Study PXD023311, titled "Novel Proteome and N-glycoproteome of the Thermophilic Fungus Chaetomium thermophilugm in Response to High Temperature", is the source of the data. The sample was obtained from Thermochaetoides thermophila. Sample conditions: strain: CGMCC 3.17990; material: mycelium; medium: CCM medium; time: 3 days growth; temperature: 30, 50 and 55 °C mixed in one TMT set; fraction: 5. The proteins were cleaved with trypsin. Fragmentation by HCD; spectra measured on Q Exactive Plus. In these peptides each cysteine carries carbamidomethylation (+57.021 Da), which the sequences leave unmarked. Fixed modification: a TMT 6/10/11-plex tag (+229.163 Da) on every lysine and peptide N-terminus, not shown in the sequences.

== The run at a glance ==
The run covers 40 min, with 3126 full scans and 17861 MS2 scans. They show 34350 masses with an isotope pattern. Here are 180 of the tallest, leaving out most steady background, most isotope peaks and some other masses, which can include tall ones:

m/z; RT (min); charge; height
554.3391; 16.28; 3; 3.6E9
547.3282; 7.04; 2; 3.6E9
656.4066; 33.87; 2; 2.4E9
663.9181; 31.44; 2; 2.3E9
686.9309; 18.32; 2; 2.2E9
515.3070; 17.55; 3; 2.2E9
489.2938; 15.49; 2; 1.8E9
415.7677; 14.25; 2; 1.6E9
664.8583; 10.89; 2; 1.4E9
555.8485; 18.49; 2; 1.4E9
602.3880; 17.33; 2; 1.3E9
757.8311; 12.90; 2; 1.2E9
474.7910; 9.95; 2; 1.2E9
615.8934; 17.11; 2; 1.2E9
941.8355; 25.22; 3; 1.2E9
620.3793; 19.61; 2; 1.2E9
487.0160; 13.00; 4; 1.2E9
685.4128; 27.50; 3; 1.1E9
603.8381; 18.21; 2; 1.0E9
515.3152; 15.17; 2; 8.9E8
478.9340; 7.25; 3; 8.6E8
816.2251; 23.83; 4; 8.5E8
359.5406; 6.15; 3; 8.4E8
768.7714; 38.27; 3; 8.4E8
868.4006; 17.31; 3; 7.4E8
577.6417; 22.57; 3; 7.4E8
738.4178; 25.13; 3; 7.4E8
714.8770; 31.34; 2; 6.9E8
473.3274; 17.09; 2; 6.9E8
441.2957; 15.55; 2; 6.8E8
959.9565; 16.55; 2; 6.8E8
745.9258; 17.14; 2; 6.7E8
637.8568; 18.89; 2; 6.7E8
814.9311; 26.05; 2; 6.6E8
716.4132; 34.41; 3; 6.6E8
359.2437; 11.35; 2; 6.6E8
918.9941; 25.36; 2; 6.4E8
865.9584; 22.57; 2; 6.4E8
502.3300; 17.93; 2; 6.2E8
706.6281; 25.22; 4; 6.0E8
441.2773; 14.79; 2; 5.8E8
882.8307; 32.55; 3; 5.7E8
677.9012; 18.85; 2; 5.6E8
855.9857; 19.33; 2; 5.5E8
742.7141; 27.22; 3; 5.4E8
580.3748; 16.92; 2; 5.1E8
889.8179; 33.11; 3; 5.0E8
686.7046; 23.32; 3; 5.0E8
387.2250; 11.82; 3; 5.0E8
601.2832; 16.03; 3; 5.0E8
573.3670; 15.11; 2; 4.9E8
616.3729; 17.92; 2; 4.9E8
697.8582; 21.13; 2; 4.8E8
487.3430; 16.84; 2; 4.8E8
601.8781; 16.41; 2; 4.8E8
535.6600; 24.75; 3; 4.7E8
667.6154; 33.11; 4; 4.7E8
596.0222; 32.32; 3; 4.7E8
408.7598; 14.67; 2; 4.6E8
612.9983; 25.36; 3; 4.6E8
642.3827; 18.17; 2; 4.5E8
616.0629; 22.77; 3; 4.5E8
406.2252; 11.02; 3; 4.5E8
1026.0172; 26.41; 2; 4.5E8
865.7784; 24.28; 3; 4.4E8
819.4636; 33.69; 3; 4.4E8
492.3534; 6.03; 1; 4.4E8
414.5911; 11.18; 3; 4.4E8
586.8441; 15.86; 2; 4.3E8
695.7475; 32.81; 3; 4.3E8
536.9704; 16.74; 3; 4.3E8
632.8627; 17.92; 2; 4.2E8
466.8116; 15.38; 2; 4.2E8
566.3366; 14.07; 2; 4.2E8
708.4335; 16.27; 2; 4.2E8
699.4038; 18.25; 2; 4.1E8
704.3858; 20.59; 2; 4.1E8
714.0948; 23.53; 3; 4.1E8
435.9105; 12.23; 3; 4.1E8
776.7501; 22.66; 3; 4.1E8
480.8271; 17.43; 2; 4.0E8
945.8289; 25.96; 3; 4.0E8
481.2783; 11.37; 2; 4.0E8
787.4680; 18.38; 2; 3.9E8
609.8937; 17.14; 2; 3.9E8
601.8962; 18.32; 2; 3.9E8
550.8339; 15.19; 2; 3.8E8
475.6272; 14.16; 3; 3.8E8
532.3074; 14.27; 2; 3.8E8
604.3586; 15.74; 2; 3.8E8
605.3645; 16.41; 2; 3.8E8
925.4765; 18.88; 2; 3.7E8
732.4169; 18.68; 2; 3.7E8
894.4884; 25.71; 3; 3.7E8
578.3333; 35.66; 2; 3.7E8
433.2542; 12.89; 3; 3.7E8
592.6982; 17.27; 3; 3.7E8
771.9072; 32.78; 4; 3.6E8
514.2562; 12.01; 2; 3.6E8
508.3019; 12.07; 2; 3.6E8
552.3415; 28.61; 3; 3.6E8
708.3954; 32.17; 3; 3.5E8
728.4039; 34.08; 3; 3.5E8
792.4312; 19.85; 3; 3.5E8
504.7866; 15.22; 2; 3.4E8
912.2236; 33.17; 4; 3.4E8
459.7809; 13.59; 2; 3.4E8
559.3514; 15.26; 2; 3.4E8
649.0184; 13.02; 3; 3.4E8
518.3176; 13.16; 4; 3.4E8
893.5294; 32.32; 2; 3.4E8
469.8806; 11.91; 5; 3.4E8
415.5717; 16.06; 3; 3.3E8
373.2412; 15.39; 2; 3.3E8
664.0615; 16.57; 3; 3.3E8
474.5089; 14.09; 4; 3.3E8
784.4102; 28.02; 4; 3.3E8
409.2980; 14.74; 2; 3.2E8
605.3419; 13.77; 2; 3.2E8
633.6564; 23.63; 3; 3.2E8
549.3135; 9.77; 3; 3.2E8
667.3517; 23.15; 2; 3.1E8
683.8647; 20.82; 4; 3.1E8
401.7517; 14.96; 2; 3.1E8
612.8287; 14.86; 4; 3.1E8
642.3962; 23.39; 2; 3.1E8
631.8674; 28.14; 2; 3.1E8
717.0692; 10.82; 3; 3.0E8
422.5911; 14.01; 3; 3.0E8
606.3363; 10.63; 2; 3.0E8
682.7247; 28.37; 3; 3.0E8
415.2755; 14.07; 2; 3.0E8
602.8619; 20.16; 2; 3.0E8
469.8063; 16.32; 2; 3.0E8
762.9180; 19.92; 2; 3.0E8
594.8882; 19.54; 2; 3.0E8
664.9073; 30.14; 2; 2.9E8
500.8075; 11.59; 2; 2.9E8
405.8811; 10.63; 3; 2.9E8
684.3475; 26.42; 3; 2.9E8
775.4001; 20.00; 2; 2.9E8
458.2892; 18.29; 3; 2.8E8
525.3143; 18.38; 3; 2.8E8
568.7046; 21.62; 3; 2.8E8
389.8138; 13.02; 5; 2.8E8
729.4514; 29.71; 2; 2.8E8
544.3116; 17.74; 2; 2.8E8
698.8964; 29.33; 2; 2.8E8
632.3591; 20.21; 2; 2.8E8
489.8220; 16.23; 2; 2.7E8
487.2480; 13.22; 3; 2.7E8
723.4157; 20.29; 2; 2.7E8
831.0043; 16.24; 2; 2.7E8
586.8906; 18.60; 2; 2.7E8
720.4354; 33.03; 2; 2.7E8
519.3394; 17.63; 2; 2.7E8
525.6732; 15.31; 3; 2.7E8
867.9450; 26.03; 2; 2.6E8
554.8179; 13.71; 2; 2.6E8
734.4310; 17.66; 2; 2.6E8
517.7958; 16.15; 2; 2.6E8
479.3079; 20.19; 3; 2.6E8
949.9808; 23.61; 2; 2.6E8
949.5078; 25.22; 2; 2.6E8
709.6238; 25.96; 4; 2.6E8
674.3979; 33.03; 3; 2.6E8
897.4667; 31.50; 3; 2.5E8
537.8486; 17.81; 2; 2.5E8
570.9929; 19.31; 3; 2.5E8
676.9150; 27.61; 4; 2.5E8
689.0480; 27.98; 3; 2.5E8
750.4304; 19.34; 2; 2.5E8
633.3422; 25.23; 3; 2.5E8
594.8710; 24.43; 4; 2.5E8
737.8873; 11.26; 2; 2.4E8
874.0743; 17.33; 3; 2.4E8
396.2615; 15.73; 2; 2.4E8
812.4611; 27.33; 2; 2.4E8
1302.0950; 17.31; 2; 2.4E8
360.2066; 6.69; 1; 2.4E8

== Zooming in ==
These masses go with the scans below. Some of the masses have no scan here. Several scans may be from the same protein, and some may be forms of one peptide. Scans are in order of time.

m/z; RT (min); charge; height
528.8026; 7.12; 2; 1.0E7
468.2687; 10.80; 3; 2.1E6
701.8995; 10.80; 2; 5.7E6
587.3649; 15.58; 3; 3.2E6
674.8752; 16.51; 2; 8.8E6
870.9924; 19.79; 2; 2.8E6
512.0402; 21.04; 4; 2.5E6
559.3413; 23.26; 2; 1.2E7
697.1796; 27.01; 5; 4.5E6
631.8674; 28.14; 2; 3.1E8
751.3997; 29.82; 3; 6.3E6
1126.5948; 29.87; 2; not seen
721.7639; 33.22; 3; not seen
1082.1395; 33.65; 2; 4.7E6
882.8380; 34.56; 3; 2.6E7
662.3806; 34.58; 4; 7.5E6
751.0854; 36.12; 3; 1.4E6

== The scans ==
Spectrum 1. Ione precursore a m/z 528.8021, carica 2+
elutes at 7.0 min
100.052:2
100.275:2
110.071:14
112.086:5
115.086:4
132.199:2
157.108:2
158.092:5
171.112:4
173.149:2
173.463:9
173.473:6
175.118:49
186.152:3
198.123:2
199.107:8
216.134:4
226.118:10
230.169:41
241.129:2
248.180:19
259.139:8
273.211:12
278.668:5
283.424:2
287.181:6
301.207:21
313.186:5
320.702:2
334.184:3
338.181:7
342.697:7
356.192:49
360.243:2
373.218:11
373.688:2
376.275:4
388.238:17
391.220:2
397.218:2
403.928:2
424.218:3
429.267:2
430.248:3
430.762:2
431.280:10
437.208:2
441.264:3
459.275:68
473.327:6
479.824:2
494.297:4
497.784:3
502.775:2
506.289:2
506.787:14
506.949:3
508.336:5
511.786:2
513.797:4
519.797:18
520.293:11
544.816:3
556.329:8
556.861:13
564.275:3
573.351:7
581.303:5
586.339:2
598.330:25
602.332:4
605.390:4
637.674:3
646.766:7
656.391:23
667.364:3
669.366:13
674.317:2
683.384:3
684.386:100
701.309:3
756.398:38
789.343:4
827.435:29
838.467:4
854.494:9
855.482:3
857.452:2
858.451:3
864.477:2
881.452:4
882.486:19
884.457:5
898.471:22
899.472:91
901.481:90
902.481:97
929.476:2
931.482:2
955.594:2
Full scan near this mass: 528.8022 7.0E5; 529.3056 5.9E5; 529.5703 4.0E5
Peptide candidates:
1. ASAPQPTR [99%]
Protein: Large ribosomal subunit protein uL6m (CTHT_0043460, G0S8U5, Chaetomium thermophilum)
Fragment ions: y1 = 175.12, y3 = 373.22, y5 = 598.33, y6 = 669.37, y7 = 756.40, b1 = 301.21, b2 = 388.24, b3 = 459.28, b4 = 556.33, b5 = 684.39, b7 = 882.49, y1-H2O = 157.11, y1-NH3 = 158.09, y2-NH3 = 259.14, y3-NH3 = 356.19, y5-NH3 = 581.30, b3-H2O = 441.26, b5-NH3 = 667.36, b7-H2O = 864.48, a1 = 273.21, a2 = 360.24, a3 = 431.28, a5 = 656.39, a7 = 854.49, precursor-H2O(2+) = 519.80, precursor-NH3(2+) = 520.29, int. PT-CO = 171.11, int. PQ-CO = 198.12, int. PT = 199.11, int. PQ = 226.12, int. PQPT = 424.22, imm. R-NH3 = 112.09, intact tag = 230.17

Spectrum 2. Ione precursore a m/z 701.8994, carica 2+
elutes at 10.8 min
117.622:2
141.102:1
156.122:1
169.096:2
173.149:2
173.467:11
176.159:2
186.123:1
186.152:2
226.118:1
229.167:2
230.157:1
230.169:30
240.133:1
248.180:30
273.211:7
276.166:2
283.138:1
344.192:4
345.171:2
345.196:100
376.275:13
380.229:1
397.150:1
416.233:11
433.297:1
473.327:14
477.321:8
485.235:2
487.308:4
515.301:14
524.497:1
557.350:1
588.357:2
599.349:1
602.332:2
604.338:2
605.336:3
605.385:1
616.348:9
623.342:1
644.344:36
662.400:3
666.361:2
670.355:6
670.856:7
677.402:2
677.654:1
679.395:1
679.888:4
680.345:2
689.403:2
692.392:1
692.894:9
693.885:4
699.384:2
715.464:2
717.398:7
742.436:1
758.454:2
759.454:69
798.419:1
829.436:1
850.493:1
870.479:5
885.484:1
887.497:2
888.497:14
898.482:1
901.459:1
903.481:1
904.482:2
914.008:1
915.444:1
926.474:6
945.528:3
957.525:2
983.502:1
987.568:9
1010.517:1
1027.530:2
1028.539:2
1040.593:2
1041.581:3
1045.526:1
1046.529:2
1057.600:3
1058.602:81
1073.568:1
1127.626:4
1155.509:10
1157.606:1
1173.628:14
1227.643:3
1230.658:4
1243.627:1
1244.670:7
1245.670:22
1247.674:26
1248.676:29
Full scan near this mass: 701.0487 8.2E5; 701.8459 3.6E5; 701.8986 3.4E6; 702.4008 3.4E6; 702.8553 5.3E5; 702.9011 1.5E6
Peptide candidates:
1. N(deam)AVEPGQTK [99%]
Protein: methylcrotonoyl-CoA carboxylase (CTHT_0013320, G0S1E6, Chaetomium thermophilum)
Fragment ions: y1 = 376.28, y2 = 477.32, y3 = 605.39, y4 = 662.40, y5 = 759.45, y5(2+) = 380.23, y6 = 888.50, y7 = 987.57, y8 = 1058.60, b1 = 345.20, b2 = 416.23, b3 = 515.30, b4 = 644.34, b6 = 798.42, b7 = 926.47, b8 = 1027.53, y3-NH3 = 588.36, y5-NH3 = 742.44, y6-H2O = 870.48, y8-H2O = 1040.59, y8-NH3 = 1041.58, a3 = 487.31, a4 = 616.35, a7 = 898.48, precursor-H2O(2+) = 692.89, int. PGQ = 283.14, intact tag = 230.17, b8+i = 1028.54

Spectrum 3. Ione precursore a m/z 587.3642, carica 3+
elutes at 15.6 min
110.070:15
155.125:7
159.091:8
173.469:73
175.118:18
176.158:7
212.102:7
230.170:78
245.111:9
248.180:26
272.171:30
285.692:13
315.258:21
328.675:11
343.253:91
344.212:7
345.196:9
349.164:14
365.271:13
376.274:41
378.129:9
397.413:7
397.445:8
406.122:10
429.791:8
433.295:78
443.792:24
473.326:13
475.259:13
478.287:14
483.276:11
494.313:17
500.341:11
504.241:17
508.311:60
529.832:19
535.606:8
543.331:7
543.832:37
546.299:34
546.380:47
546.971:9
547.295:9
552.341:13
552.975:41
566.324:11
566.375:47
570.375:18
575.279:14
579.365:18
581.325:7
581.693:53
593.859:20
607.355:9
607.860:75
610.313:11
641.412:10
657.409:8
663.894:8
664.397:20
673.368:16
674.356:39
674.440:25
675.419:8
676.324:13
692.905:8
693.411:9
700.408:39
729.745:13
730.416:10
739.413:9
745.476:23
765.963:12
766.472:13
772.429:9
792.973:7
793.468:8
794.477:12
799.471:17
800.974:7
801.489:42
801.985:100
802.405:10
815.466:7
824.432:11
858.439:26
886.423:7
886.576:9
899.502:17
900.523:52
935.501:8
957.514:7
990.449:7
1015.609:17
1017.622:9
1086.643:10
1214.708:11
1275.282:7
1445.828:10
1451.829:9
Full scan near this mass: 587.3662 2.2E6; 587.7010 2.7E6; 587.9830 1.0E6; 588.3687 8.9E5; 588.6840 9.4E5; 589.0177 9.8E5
Peptide candidates:
1. KGLEEAQIGK [99%]
Protein: Uncharacterized protein (CTHT_0007400, G0RYP3, Chaetomium thermophilum)
Fragment ions: y1 = 376.27, y2 = 433.30, y3 = 546.38, y4 = 674.44, y5 = 745.48, b4 = 886.58, b4(2+) = 443.79, b5 = 1015.61, b5(2+) = 508.31, b6 = 1086.64, b6(2+) = 543.83, b7 = 1214.71, b7(2+) = 607.86, b8(2+) = 664.40, b9(2+) = 692.91, y4-NH3 = 657.41, precursor-NH3(3+) = 581.69, intact tag = 230.17, b9(2+)+i = 693.41

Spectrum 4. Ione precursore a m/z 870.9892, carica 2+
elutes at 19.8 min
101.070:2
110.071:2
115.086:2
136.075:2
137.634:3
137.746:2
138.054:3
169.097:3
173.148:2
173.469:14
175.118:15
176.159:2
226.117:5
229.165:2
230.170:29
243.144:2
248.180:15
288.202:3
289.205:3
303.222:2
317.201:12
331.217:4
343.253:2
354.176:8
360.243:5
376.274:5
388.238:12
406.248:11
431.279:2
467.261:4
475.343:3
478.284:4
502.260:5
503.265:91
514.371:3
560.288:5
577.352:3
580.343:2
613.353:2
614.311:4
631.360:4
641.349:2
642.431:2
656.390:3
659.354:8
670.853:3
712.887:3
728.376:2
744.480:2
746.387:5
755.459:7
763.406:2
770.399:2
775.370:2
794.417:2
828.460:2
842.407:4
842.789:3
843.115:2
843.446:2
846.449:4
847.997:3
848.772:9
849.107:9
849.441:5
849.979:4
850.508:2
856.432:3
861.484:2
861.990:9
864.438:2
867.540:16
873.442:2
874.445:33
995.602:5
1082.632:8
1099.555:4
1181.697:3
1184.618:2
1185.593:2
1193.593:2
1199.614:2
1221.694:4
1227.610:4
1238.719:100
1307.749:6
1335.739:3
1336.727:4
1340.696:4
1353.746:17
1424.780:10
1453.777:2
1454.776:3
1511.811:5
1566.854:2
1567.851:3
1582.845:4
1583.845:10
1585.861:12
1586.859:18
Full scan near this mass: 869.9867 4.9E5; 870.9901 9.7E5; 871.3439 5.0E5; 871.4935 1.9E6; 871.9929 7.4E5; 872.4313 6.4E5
Peptide candidates:
1. SAN(deam)GVSQPQQLIIR [99%]
Protein: Uncharacterized protein (CTHT_0033450, G0S5S5, Chaetomium thermophilum)
Fragment ions: y1 = 175.12, y2 = 288.20, y4 = 514.37, y5 = 642.43, y7 = 867.54, y8 = 995.60, y9 = 1082.63, y10 = 1181.70, y11 = 1238.72, y12 = 1353.75, y13 = 1424.78, b1 = 317.20, b2 = 388.24, b3 = 503.27, b4 = 560.29, b5 = 659.35, b6 = 746.39, b7 = 874.45, b9 = 1099.56, b10 = 1227.61, b11 = 1340.70, b12 = 1453.78, b13 = 1566.85, y7-NH3 = 850.51, y11-NH3 = 1221.69, y12-H2O = 1335.74, y12-NH3 = 1336.73, b5-H2O = 641.35, b6-H2O = 728.38, b7-H2O = 856.43, a1 = 289.21, a2 = 360.24, a5 = 631.36, a7 = 846.45, a10 = 1199.61, precursor-H2O(2+) = 861.99, int. QP = 226.12, int. QPQ = 354.18, int. PQQL = 467.26, int. PQQLI = 580.34, imm. Q = 101.07, intact tag = 230.17, b12+i = 1454.78, b13+i = 1567.85

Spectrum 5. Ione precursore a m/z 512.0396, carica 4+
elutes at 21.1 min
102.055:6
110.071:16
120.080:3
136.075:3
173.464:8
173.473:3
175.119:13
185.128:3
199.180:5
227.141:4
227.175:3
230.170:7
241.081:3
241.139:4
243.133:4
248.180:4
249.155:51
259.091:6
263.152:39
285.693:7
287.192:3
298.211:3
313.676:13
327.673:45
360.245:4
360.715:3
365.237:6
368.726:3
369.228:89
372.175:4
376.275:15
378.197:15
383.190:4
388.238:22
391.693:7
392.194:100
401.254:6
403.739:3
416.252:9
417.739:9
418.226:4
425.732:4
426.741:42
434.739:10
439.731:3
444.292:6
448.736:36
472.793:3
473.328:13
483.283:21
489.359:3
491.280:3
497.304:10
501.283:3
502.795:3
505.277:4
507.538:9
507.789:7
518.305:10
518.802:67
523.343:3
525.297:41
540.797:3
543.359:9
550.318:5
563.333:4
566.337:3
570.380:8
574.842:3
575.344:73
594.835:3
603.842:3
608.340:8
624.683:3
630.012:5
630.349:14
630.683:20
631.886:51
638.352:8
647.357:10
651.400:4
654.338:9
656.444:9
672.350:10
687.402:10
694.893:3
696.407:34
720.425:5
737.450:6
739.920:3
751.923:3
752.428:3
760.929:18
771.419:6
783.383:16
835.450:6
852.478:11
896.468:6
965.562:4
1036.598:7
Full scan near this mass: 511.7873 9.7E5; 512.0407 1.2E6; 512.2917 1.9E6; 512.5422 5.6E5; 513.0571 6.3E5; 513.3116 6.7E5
Peptide candidates:
1. ASHEQ(deam)LAAFIAAQTK [50%]
2. something else [50%]
Protein: Uncharacterized protein (CTHT_0007400, G0RYP3, Chaetomium thermophilum), if the peptide is right
Fragment ions: y1 = 376.28, y9(2+) = 575.34, y10(2+) = 631.89, y11(2+) = 696.41, y12(2+) = 760.93, b2 = 388.24, b3 = 525.30, b3(2+) = 263.15, b4 = 654.34, b4(2+) = 327.67, b5 = 783.38, b5(2+) = 392.19, b6 = 896.47, b6(2+) = 448.74, y9-H2O(2+) = 566.34, y11-H2O(2+) = 687.40, y12-H2O(2+) = 751.92, b5-H2O(2+) = 383.19, b6-H2O(2+) = 439.73, a2 = 360.25, a3 = 497.30, precursor-H2O(4+) = 507.54, int. LA = 185.13, int. EQ(deam)-H2O = 241.08, int. Q(deam)L = 243.13, int. EQ(deam) = 259.09, int. EQ(deam)L = 372.18, imm. E = 102.06, imm. H = 110.07, imm. F = 120.08, intact tag = 230.17, precursor-H2O(4+)+i = 507.79, y12-H2O(2+)+i = 752.43

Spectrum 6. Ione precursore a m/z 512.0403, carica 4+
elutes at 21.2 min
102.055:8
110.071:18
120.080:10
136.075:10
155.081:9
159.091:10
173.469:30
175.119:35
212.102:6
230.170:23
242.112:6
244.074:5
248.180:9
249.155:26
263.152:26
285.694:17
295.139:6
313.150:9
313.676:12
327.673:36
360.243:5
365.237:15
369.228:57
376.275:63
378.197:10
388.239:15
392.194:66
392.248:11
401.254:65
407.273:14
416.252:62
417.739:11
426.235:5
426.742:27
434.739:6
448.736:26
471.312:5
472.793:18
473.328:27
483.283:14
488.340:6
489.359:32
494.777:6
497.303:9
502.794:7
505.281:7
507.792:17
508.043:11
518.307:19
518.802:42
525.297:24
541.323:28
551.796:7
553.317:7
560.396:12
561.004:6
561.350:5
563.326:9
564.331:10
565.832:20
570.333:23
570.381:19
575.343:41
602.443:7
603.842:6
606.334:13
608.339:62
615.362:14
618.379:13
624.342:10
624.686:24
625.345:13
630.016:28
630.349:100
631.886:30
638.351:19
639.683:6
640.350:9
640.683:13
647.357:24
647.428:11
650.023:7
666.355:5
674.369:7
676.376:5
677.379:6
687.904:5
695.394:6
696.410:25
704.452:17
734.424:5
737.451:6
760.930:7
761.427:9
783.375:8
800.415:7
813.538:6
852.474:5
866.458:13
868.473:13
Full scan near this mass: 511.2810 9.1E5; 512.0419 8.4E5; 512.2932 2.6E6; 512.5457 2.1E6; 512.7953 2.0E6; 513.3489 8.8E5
Peptide candidates:
1. ASHEQ(deam)LAAFIAAQTK [30%]
2. something else [70%]
Protein: Uncharacterized protein (CTHT_0007400, G0RYP3, Chaetomium thermophilum), if the peptide is right
Fragment ions: y1 = 376.28, y9(2+) = 575.34, y10(2+) = 631.89, y11(2+) = 696.41, y12(2+) = 760.93, b2 = 388.24, b3 = 525.30, b3(2+) = 263.15, b4(2+) = 327.67, b5 = 783.38, b5(2+) = 392.19, b6(2+) = 448.74, a2 = 360.24, a3 = 497.30, imm. E = 102.06, imm. H = 110.07, imm. F = 120.08, intact tag = 230.17, y12(2+)+i = 761.43

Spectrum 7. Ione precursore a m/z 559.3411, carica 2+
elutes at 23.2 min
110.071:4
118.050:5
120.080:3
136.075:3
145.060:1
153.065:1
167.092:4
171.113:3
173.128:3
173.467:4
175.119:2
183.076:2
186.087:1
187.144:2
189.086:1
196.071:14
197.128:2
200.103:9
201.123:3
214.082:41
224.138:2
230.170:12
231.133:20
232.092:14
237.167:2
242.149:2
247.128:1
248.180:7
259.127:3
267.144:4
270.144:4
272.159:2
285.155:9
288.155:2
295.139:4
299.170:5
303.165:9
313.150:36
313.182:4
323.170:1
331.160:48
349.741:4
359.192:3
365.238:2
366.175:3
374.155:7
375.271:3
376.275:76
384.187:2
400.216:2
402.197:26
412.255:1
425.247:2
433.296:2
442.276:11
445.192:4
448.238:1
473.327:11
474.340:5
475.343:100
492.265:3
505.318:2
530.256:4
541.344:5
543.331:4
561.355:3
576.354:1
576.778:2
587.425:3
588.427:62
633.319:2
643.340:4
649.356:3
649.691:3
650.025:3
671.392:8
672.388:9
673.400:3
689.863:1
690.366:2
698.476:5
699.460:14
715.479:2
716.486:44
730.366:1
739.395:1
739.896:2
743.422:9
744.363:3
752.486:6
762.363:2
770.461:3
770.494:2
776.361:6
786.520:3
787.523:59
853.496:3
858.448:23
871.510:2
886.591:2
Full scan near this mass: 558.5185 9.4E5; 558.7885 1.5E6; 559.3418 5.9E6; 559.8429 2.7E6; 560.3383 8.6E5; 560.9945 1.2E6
Peptide candidates: none found

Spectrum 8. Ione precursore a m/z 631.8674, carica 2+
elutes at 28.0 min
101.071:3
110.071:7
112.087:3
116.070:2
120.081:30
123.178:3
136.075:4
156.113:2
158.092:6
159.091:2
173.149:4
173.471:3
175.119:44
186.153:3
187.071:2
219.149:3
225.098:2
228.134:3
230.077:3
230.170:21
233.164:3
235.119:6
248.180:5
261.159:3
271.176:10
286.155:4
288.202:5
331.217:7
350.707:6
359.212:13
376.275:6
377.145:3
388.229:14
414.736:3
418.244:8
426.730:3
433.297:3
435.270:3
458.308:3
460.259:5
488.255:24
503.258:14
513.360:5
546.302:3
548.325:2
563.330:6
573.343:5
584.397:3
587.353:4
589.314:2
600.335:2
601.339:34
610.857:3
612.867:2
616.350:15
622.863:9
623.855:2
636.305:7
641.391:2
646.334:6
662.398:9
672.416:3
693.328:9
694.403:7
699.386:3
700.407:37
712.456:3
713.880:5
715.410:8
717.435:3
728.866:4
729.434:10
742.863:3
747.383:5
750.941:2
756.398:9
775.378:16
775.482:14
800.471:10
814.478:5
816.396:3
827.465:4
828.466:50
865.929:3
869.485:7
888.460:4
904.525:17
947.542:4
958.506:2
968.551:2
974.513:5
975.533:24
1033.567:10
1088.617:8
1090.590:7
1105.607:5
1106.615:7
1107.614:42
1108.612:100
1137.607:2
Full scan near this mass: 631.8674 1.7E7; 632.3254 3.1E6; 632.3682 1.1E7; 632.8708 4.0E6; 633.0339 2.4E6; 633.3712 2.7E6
Peptide candidates:
1. EEIVQFLR [99%]
Protein: DUF1348-domain-containing protein (CTHT_0014350, G0S1P6, Chaetomium thermophilum)
Fragment ions: y1 = 175.12, y2 = 288.20, y3 = 435.27, y4 = 563.33, y5 = 662.40, y6 = 775.48, y7 = 904.53, b1 = 359.21, b2 = 488.26, b3 = 601.34, b4 = 700.41, b5 = 828.47, b6 = 975.53, b7 = 1088.62, y1-NH3 = 158.09, y2-NH3 = 271.18, y3-NH3 = 418.24, y4-NH3 = 546.30, b6-NH3 = 958.51, a1 = 331.22, a2 = 460.26, a3 = 573.34, a4 = 672.42, a5 = 800.47, a6 = 947.54, precursor-H2O(2+) = 622.86, int. VQ = 228.13, int. FL-CO = 233.16, int. FL = 261.16, imm. Q = 101.07, imm. R-NH3 = 112.09, imm. F = 120.08, intact tag = 230.17

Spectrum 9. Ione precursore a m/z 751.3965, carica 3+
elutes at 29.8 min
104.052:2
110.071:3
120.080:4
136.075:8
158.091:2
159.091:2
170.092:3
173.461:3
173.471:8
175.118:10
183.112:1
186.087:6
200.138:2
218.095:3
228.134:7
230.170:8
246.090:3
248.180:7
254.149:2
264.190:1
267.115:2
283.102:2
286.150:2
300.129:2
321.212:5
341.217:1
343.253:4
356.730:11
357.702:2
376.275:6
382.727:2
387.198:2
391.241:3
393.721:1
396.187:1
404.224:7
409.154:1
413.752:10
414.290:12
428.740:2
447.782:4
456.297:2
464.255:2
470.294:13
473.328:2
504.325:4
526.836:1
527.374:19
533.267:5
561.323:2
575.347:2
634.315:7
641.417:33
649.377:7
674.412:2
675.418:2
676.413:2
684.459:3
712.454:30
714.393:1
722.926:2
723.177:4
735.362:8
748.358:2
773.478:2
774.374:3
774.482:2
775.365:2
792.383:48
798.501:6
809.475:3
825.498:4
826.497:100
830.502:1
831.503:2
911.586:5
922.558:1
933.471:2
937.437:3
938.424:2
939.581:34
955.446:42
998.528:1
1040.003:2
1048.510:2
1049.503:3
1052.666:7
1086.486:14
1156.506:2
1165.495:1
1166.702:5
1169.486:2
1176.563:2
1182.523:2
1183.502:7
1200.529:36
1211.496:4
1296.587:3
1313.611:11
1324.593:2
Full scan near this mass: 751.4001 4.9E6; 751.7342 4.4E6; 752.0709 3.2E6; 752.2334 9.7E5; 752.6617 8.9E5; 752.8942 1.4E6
Peptide candidates:
1. LAINANIINMYGTTETQR [99%]
Protein: Alpha-aminoadipate reductase (CTHT_0055440, G0SC05, Chaetomium thermophilum)
Fragment ions: y1 = 175.12, y3 = 404.22, y4 = 533.27, y5 = 634.32, y6 = 735.36, y7 = 792.38, y8 = 955.45, y9 = 1086.49, y10 = 1200.53, y11 = 1313.61, b1 = 343.25, b2 = 414.29, b3 = 527.37, b4 = 641.42, b5 = 712.45, b6 = 826.50, b7 = 939.58, b8 = 1052.67, b9 = 1166.70, y1-NH3 = 158.09, y2-NH3 = 286.15, y3-NH3 = 387.20, y7-H2O = 774.37, y8-H2O = 937.44, y8-NH3 = 938.42, y10-H2O = 1182.52, y10-NH3 = 1183.50, y11-NH3 = 1296.59, b6-NH3 = 809.48, b7-NH3 = 922.56, a5 = 684.46, a6 = 798.50, a7 = 911.59, int. NA = 186.09, int. IN-CO = 200.14, int. NM-CO = 218.10, int. IN = 228.13, int. NM = 246.09, int. NAN = 300.13, int. NII = 341.22, int. NMY = 409.15, imm. M = 104.05, imm. Y = 136.08, intact tag = 230.17

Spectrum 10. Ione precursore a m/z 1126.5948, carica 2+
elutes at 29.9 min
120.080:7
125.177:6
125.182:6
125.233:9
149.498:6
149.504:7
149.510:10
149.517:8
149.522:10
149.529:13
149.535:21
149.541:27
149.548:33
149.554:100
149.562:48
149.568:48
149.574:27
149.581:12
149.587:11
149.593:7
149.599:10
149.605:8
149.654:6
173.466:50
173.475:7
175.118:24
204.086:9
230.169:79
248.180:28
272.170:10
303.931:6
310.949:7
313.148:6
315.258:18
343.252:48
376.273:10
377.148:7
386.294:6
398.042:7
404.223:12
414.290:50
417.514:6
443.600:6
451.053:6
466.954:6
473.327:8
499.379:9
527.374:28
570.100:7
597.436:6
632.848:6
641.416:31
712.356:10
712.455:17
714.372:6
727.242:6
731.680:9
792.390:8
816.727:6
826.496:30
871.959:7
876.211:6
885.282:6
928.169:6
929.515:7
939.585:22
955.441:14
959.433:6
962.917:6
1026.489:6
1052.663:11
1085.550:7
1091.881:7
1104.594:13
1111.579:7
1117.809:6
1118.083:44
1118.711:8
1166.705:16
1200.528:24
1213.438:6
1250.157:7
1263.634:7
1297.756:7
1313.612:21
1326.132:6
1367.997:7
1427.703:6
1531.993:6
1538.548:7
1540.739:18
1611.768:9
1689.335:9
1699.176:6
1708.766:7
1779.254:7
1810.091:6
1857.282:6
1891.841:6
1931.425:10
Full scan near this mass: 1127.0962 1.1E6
Same neutral mass as scan 9, in a different charge state and at about the same time. The peaks in common include that scan's b8, b9, y1, y3, y7, y8, y10 and y11.
Peptide candidates:
1. LAINANIINMYGTTETQR [99%]
Protein: Alpha-aminoadipate reductase (CTHT_0055440, G0SC05, Chaetomium thermophilum)
Fragment ions: y1 = 175.12, y3 = 404.22, y7 = 792.39, y8 = 955.44, y10 = 1200.53, y11 = 1313.61, y13 = 1540.74, y14 = 1611.77, b1 = 343.25, b2 = 414.29, b3 = 527.37, b4 = 641.42, b5 = 712.46, b6 = 826.50, b7 = 939.59, b8 = 1052.66, b9 = 1166.71, b10 = 1297.76, a1 = 315.26, a2 = 386.29, a3 = 499.38, precursor-NH3(2+) = 1118.08, intact tag = 230.17

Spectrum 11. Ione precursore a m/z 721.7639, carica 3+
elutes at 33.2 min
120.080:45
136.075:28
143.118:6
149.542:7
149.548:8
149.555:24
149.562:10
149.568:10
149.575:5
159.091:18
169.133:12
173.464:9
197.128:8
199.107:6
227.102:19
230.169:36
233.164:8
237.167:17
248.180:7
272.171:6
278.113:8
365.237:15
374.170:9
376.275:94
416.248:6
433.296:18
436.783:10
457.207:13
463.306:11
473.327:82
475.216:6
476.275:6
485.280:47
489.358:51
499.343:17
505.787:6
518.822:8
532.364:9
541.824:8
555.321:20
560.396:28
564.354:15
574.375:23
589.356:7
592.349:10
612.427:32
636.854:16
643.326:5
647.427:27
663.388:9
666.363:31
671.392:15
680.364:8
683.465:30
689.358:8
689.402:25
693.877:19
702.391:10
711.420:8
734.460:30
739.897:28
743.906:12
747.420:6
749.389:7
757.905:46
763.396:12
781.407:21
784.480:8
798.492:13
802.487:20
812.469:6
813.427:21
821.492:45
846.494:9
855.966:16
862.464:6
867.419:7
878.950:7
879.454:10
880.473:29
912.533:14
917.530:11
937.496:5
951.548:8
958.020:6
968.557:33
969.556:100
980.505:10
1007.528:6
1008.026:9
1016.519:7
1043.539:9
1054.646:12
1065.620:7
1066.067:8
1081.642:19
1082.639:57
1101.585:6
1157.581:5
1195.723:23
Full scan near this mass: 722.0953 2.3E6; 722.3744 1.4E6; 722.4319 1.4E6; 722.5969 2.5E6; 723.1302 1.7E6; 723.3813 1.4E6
Peptide candidates:
1. VGILAN(deam)NGILFSSSALK [90%]
2. VGILANN(deam)GILFSSSALK [10%]
Protein: methylcrotonoyl-CoA carboxylase (CTHT_0013320, G0S1E6, Chaetomium thermophilum)
Fragment ions under the best match: y1 = 376.28, y2 = 489.36, y3 = 560.40, y4 = 647.43, y5 = 734.46, y6 = 821.49, y7 = 968.56, y8 = 1081.64, b3 = 499.34, b4 = 612.43, b5 = 683.47, b6 = 798.49, b7 = 912.53, b8 = 969.56, b9 = 1082.64, b10 = 1195.72, y7-NH3(2+) = 476.28, y9-NH3(2+) = 589.36, b8-H2O = 951.55, b9-NH3 = 1065.62, a9 = 1054.65, imm. F = 120.08, intact tag = 230.17

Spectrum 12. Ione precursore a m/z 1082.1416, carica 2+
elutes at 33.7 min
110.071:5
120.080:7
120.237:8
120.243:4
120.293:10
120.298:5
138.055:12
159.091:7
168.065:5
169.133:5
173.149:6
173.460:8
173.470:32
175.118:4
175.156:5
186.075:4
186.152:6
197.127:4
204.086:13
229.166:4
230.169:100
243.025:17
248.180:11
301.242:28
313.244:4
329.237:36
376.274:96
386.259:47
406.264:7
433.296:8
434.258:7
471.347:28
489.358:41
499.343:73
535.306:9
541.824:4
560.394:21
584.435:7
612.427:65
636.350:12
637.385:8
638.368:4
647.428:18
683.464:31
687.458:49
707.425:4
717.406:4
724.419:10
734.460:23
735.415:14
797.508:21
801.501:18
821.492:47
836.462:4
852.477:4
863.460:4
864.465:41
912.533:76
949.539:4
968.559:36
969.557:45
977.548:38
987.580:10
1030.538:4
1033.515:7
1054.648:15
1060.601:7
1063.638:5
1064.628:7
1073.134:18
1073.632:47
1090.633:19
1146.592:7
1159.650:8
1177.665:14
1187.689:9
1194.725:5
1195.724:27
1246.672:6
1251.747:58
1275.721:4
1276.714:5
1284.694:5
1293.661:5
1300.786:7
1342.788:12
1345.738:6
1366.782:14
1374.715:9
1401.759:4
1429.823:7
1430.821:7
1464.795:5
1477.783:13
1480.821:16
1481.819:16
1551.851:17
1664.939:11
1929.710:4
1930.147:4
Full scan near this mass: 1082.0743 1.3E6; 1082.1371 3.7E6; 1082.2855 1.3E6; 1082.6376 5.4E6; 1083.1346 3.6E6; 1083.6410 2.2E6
The same neutral mass as scan 11, at another charge and at about the same time. A modification may sit on another residue here, which would move the fragments between the two sites. Recurring here: that scan's b10, y1, y2, y3, y4, y5, y6 and y7.
Peptide candidates:
1. VGILANN(deam)GILFSSSALK [99%]
Protein: methylcrotonoyl-CoA carboxylase (CTHT_0013320, G0S1E6, Chaetomium thermophilum)
Fragment ions: y1 = 376.27, y2 = 489.36, y3 = 560.39, y4 = 647.43, y5 = 734.46, y6 = 821.49, y7 = 968.56, y9 = 1194.73, y10 = 1251.75, y11 = 1366.78, y12 = 1480.82, y13 = 1551.85, y14 = 1664.94, b1 = 329.24, b2 = 386.26, b3 = 499.34, b4 = 612.43, b5 = 683.46, b6 = 797.51, b7 = 912.53, b8 = 969.56, b10 = 1195.72, b11 = 1342.79, b12 = 1429.82, y8-H2O = 1063.64, b9-H2O = 1064.63, a1 = 301.24, a3 = 471.35, a4 = 584.44, precursor-H2O(2+) = 1073.13, precursor-NH3(2+) = 1073.63, imm. F = 120.08, intact tag = 230.17, b12+i = 1430.82, y12+i = 1481.82

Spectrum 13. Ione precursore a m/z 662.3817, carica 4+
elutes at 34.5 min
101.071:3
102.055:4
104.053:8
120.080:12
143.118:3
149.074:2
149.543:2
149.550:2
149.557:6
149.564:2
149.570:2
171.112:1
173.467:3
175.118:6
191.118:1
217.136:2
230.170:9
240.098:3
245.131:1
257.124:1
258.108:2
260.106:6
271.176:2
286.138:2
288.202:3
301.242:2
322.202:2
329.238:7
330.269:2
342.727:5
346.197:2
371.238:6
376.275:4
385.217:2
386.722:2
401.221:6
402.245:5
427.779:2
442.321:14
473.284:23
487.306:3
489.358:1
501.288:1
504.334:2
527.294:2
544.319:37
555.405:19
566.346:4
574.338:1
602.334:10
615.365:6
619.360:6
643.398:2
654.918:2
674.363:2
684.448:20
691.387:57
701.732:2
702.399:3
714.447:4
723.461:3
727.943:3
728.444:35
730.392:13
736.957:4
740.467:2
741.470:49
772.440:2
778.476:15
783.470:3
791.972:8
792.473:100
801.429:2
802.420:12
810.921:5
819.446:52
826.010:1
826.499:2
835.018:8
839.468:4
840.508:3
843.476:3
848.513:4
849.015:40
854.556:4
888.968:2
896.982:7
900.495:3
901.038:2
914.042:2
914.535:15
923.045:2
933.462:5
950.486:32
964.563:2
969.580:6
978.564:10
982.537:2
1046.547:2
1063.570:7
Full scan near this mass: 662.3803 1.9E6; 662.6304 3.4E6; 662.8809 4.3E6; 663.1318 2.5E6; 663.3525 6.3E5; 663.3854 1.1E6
Peptide candidates:
1. VLLEGIDKEQIMQFAANLR [99%]
Protein: Large ribosomal subunit protein uL6m (CTHT_0043460, G0S8U5, Chaetomium thermophilum)
Fragment ions: y1 = 175.12, y2 = 288.20, y3 = 402.25, y4 = 473.28, y5 = 544.32, y6 = 691.39, y6(2+) = 346.20, y7 = 819.45, y8 = 950.49, y9 = 1063.57, y12(2+) = 839.47, y13(2+) = 896.98, y16(2+) = 1046.55, b1 = 329.24, b2 = 442.32, b3 = 555.41, b4 = 684.45, b5 = 741.47, b6 = 854.56, b7 = 969.58, b9(2+) = 728.44, b10(2+) = 792.47, b11(2+) = 849.02, b12(2+) = 914.54, b13(2+) = 978.56, y2-NH3 = 271.18, y3-NH3 = 385.22, y5-NH3 = 527.29, y6-NH3 = 674.36, y7-NH3 = 802.42, y8-NH3 = 933.46, b5-H2O = 723.46, b8-H2O(2+) = 654.92, b10-H2O(2+) = 783.47, b11-NH3(2+) = 840.51, a1 = 301.24, int. GI-CO = 143.12, int. GI = 171.11, int. IM-CO = 217.14, int. EQ-H2O = 240.10, int. IM = 245.13, int. AAN = 257.12, int. EQ = 258.11, int. MQ = 260.11, int. GID = 286.14, int. KE = 487.31, int. DKE = 602.33, int. KEQ = 615.37, int. GIDK = 643.40, int. DKEQ = 730.39, imm. Q = 101.07, imm. E = 102.06, imm. M = 104.05, imm. F = 120.08, intact tag = 230.17

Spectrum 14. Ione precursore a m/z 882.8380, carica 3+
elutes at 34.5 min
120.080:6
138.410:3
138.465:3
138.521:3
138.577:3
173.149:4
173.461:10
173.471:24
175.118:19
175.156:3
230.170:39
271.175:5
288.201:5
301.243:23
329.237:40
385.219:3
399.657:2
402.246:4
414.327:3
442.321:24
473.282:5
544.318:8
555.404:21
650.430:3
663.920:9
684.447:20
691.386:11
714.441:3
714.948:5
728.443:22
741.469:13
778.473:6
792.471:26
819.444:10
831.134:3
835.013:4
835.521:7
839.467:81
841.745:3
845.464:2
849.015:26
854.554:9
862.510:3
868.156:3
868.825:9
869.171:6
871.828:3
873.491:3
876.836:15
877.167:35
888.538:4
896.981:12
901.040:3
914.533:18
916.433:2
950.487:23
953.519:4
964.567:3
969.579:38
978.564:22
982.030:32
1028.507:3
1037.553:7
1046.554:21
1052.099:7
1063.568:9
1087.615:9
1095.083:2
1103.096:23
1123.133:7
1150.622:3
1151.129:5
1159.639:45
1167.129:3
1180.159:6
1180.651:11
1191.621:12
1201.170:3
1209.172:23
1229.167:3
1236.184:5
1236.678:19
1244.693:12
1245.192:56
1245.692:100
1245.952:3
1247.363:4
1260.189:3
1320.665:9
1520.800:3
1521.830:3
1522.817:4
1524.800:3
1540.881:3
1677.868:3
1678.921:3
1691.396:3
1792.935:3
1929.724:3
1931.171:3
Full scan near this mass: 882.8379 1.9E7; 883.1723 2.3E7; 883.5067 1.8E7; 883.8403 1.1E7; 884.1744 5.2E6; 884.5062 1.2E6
The same neutral mass as scan 13, in a different charge state and at about the same time. Recurring here: scan 13's y5, y6, y7, y8, y9, y12(2+), y13(2+) and y16(2+).
Peptide candidates:
1. VLLEGIDKEQIMQFAANLR [99%]
Protein: Large ribosomal subunit protein uL6m (CTHT_0043460, G0S8U5, Chaetomium thermophilum)
Fragment ions: y1 = 175.12, y2 = 288.20, y3 = 402.25, y4 = 473.28, y5 = 544.32, y6 = 691.39, y7 = 819.44, y8 = 950.49, y9 = 1063.57, y10 = 1191.62, y11 = 1320.67, y12(2+) = 839.47, y13(2+) = 896.98, y14(2+) = 953.52, y15(2+) = 982.03, y16(2+) = 1046.55, y17(2+) = 1103.10, y18(2+) = 1159.64, b1 = 329.24, b2 = 442.32, b3 = 555.40, b4 = 684.45, b5 = 741.47, b6 = 854.55, b7 = 969.58, b8(2+) = 663.92, b9(2+) = 728.44, b10(2+) = 792.47, b11(2+) = 849.02, b12(2+) = 914.53, b13(2+) = 978.56, b14(2+) = 1052.10, b15(2+) = 1087.62, b16(2+) = 1123.13, b17(2+) = 1180.16, y2-NH3 = 271.18, y3-NH3 = 385.22, y16-H2O(2+) = 1037.55, y18-H2O(2+) = 1150.62, y18-NH3(2+) = 1151.13, a1 = 301.24, a2 = 414.33, precursor-H2O(3+) = 876.84, precursor-NH3(3+) = 877.17, imm. F = 120.08, intact tag = 230.17, b17(2+)+i = 1180.65

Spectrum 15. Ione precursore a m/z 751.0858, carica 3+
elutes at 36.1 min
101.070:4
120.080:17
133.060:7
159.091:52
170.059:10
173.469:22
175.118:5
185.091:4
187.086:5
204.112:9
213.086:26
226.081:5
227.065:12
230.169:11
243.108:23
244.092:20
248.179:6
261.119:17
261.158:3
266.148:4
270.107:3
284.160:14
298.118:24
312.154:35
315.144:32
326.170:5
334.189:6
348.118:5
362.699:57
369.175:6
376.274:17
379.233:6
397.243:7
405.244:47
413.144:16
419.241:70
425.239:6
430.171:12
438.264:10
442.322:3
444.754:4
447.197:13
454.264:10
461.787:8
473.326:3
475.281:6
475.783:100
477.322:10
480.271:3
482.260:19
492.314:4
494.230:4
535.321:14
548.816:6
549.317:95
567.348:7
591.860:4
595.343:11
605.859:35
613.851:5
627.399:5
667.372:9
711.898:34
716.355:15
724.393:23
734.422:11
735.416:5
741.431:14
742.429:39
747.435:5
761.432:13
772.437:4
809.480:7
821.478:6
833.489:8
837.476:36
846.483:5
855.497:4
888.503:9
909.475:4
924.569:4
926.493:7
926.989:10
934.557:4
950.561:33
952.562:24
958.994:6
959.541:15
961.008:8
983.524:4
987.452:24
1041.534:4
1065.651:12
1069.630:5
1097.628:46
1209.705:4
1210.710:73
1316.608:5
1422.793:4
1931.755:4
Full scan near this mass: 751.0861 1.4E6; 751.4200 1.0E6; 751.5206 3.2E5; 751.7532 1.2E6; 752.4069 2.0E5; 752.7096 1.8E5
Peptide candidates:
1. AHTGAGILFLPDVIGIWQN [99%]
Protein: Putative cytoplasm protein (CTHT_0039900, G0S8P8, Chaetomium thermophilum)
Fragment ions: y1 = 133.06, y2 = 261.12, y3 = 447.20, y9 = 1041.53, b2 = 438.26, b5 = 667.37, b5(2+) = 334.19, b6 = 724.39, b6(2+) = 362.70, b7 = 837.48, b7(2+) = 419.24, b8 = 950.56, b8(2+) = 475.78, b9 = 1097.63, b9(2+) = 549.32, b10 = 1210.71, b10(2+) = 605.86, b12 = 1422.79, b12(2+) = 711.90, b13(2+) = 761.43, b15(2+) = 846.48, y2-H2O = 243.11, y2-NH3 = 244.09, y3-NH3 = 430.17, a7 = 809.48, a9 = 1069.63, int. PD-CO = 185.09, int. PD = 213.09, int. LF = 261.16, int. PDV = 312.15, int. WQ = 315.14, int. LPD = 326.17, int. LPDV = 425.24, int. PDVIG = 482.26, int. PDVIGI = 595.34, imm. Q = 101.07, imm. F = 120.08, imm. W = 159.09, intact tag = 230.17

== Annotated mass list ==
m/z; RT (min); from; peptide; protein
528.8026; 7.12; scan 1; ASAPQPTR; Large ribosomal subunit protein uL6m (G0S8U5)
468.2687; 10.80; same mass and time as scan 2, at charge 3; N(deam)AVEPGQTK; methylcrotonoyl-CoA carboxylase (G0S1E6)
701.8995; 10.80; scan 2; N(deam)AVEPGQTK; methylcrotonoyl-CoA carboxylase (G0S1E6)
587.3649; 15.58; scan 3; KGLEEAQIGK; Uncharacterized protein (G0RYP3)
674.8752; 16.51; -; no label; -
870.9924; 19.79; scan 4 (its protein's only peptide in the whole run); SAN(deam)GVSQPQQLIIR; Uncharacterized protein (G0S5S5) (rests on one peptide)
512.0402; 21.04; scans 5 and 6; ASHEQ(deam)LAAFIAAQTK (only a guess); Uncharacterized protein (G0RYP3), if the peptide is right
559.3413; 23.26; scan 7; no label; -
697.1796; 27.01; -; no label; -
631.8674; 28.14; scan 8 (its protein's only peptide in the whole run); EEIVQFLR; DUF1348-domain-containing protein (G0S1P6) (rests on one peptide)
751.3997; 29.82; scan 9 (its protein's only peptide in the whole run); LAINANIINMYGTTETQR; Alpha-aminoadipate reductase (G0SC05) (rests on one peptide)
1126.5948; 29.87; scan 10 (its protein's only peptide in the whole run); LAINANIINMYGTTETQR; Alpha-aminoadipate reductase (G0SC05) (rests on one peptide)
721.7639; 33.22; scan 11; VGILAN(deam)NGILFSSSALK (site uncertain); methylcrotonoyl-CoA carboxylase (G0S1E6)
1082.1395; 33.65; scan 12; VGILANN(deam)GILFSSSALK; methylcrotonoyl-CoA carboxylase (G0S1E6)
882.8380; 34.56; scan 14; VLLEGIDKEQIMQFAANLR; Large ribosomal subunit protein uL6m (G0S8U5)
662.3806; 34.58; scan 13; VLLEGIDKEQIMQFAANLR; Large ribosomal subunit protein uL6m (G0S8U5)
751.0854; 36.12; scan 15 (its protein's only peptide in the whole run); AHTGAGILFLPDVIGIWQN; Putative cytoplasm protein (G0S8P8) (rests on one peptide)

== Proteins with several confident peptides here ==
- Scans 1, 13 and 14: 2 peptides of Large ribosomal subunit protein uL6m (CTHT_0043460, G0S8U5, Chaetomium thermophilum). These scans cover residues 203-229 of its 257 residues.
- Scans 2, 11 and 12: 2 peptides of methylcrotonoyl-CoA carboxylase (CTHT_0013320, G0S1E6, Chaetomium thermophilum). These scans cover residues 427-443 and 599-607 of its 613 residues.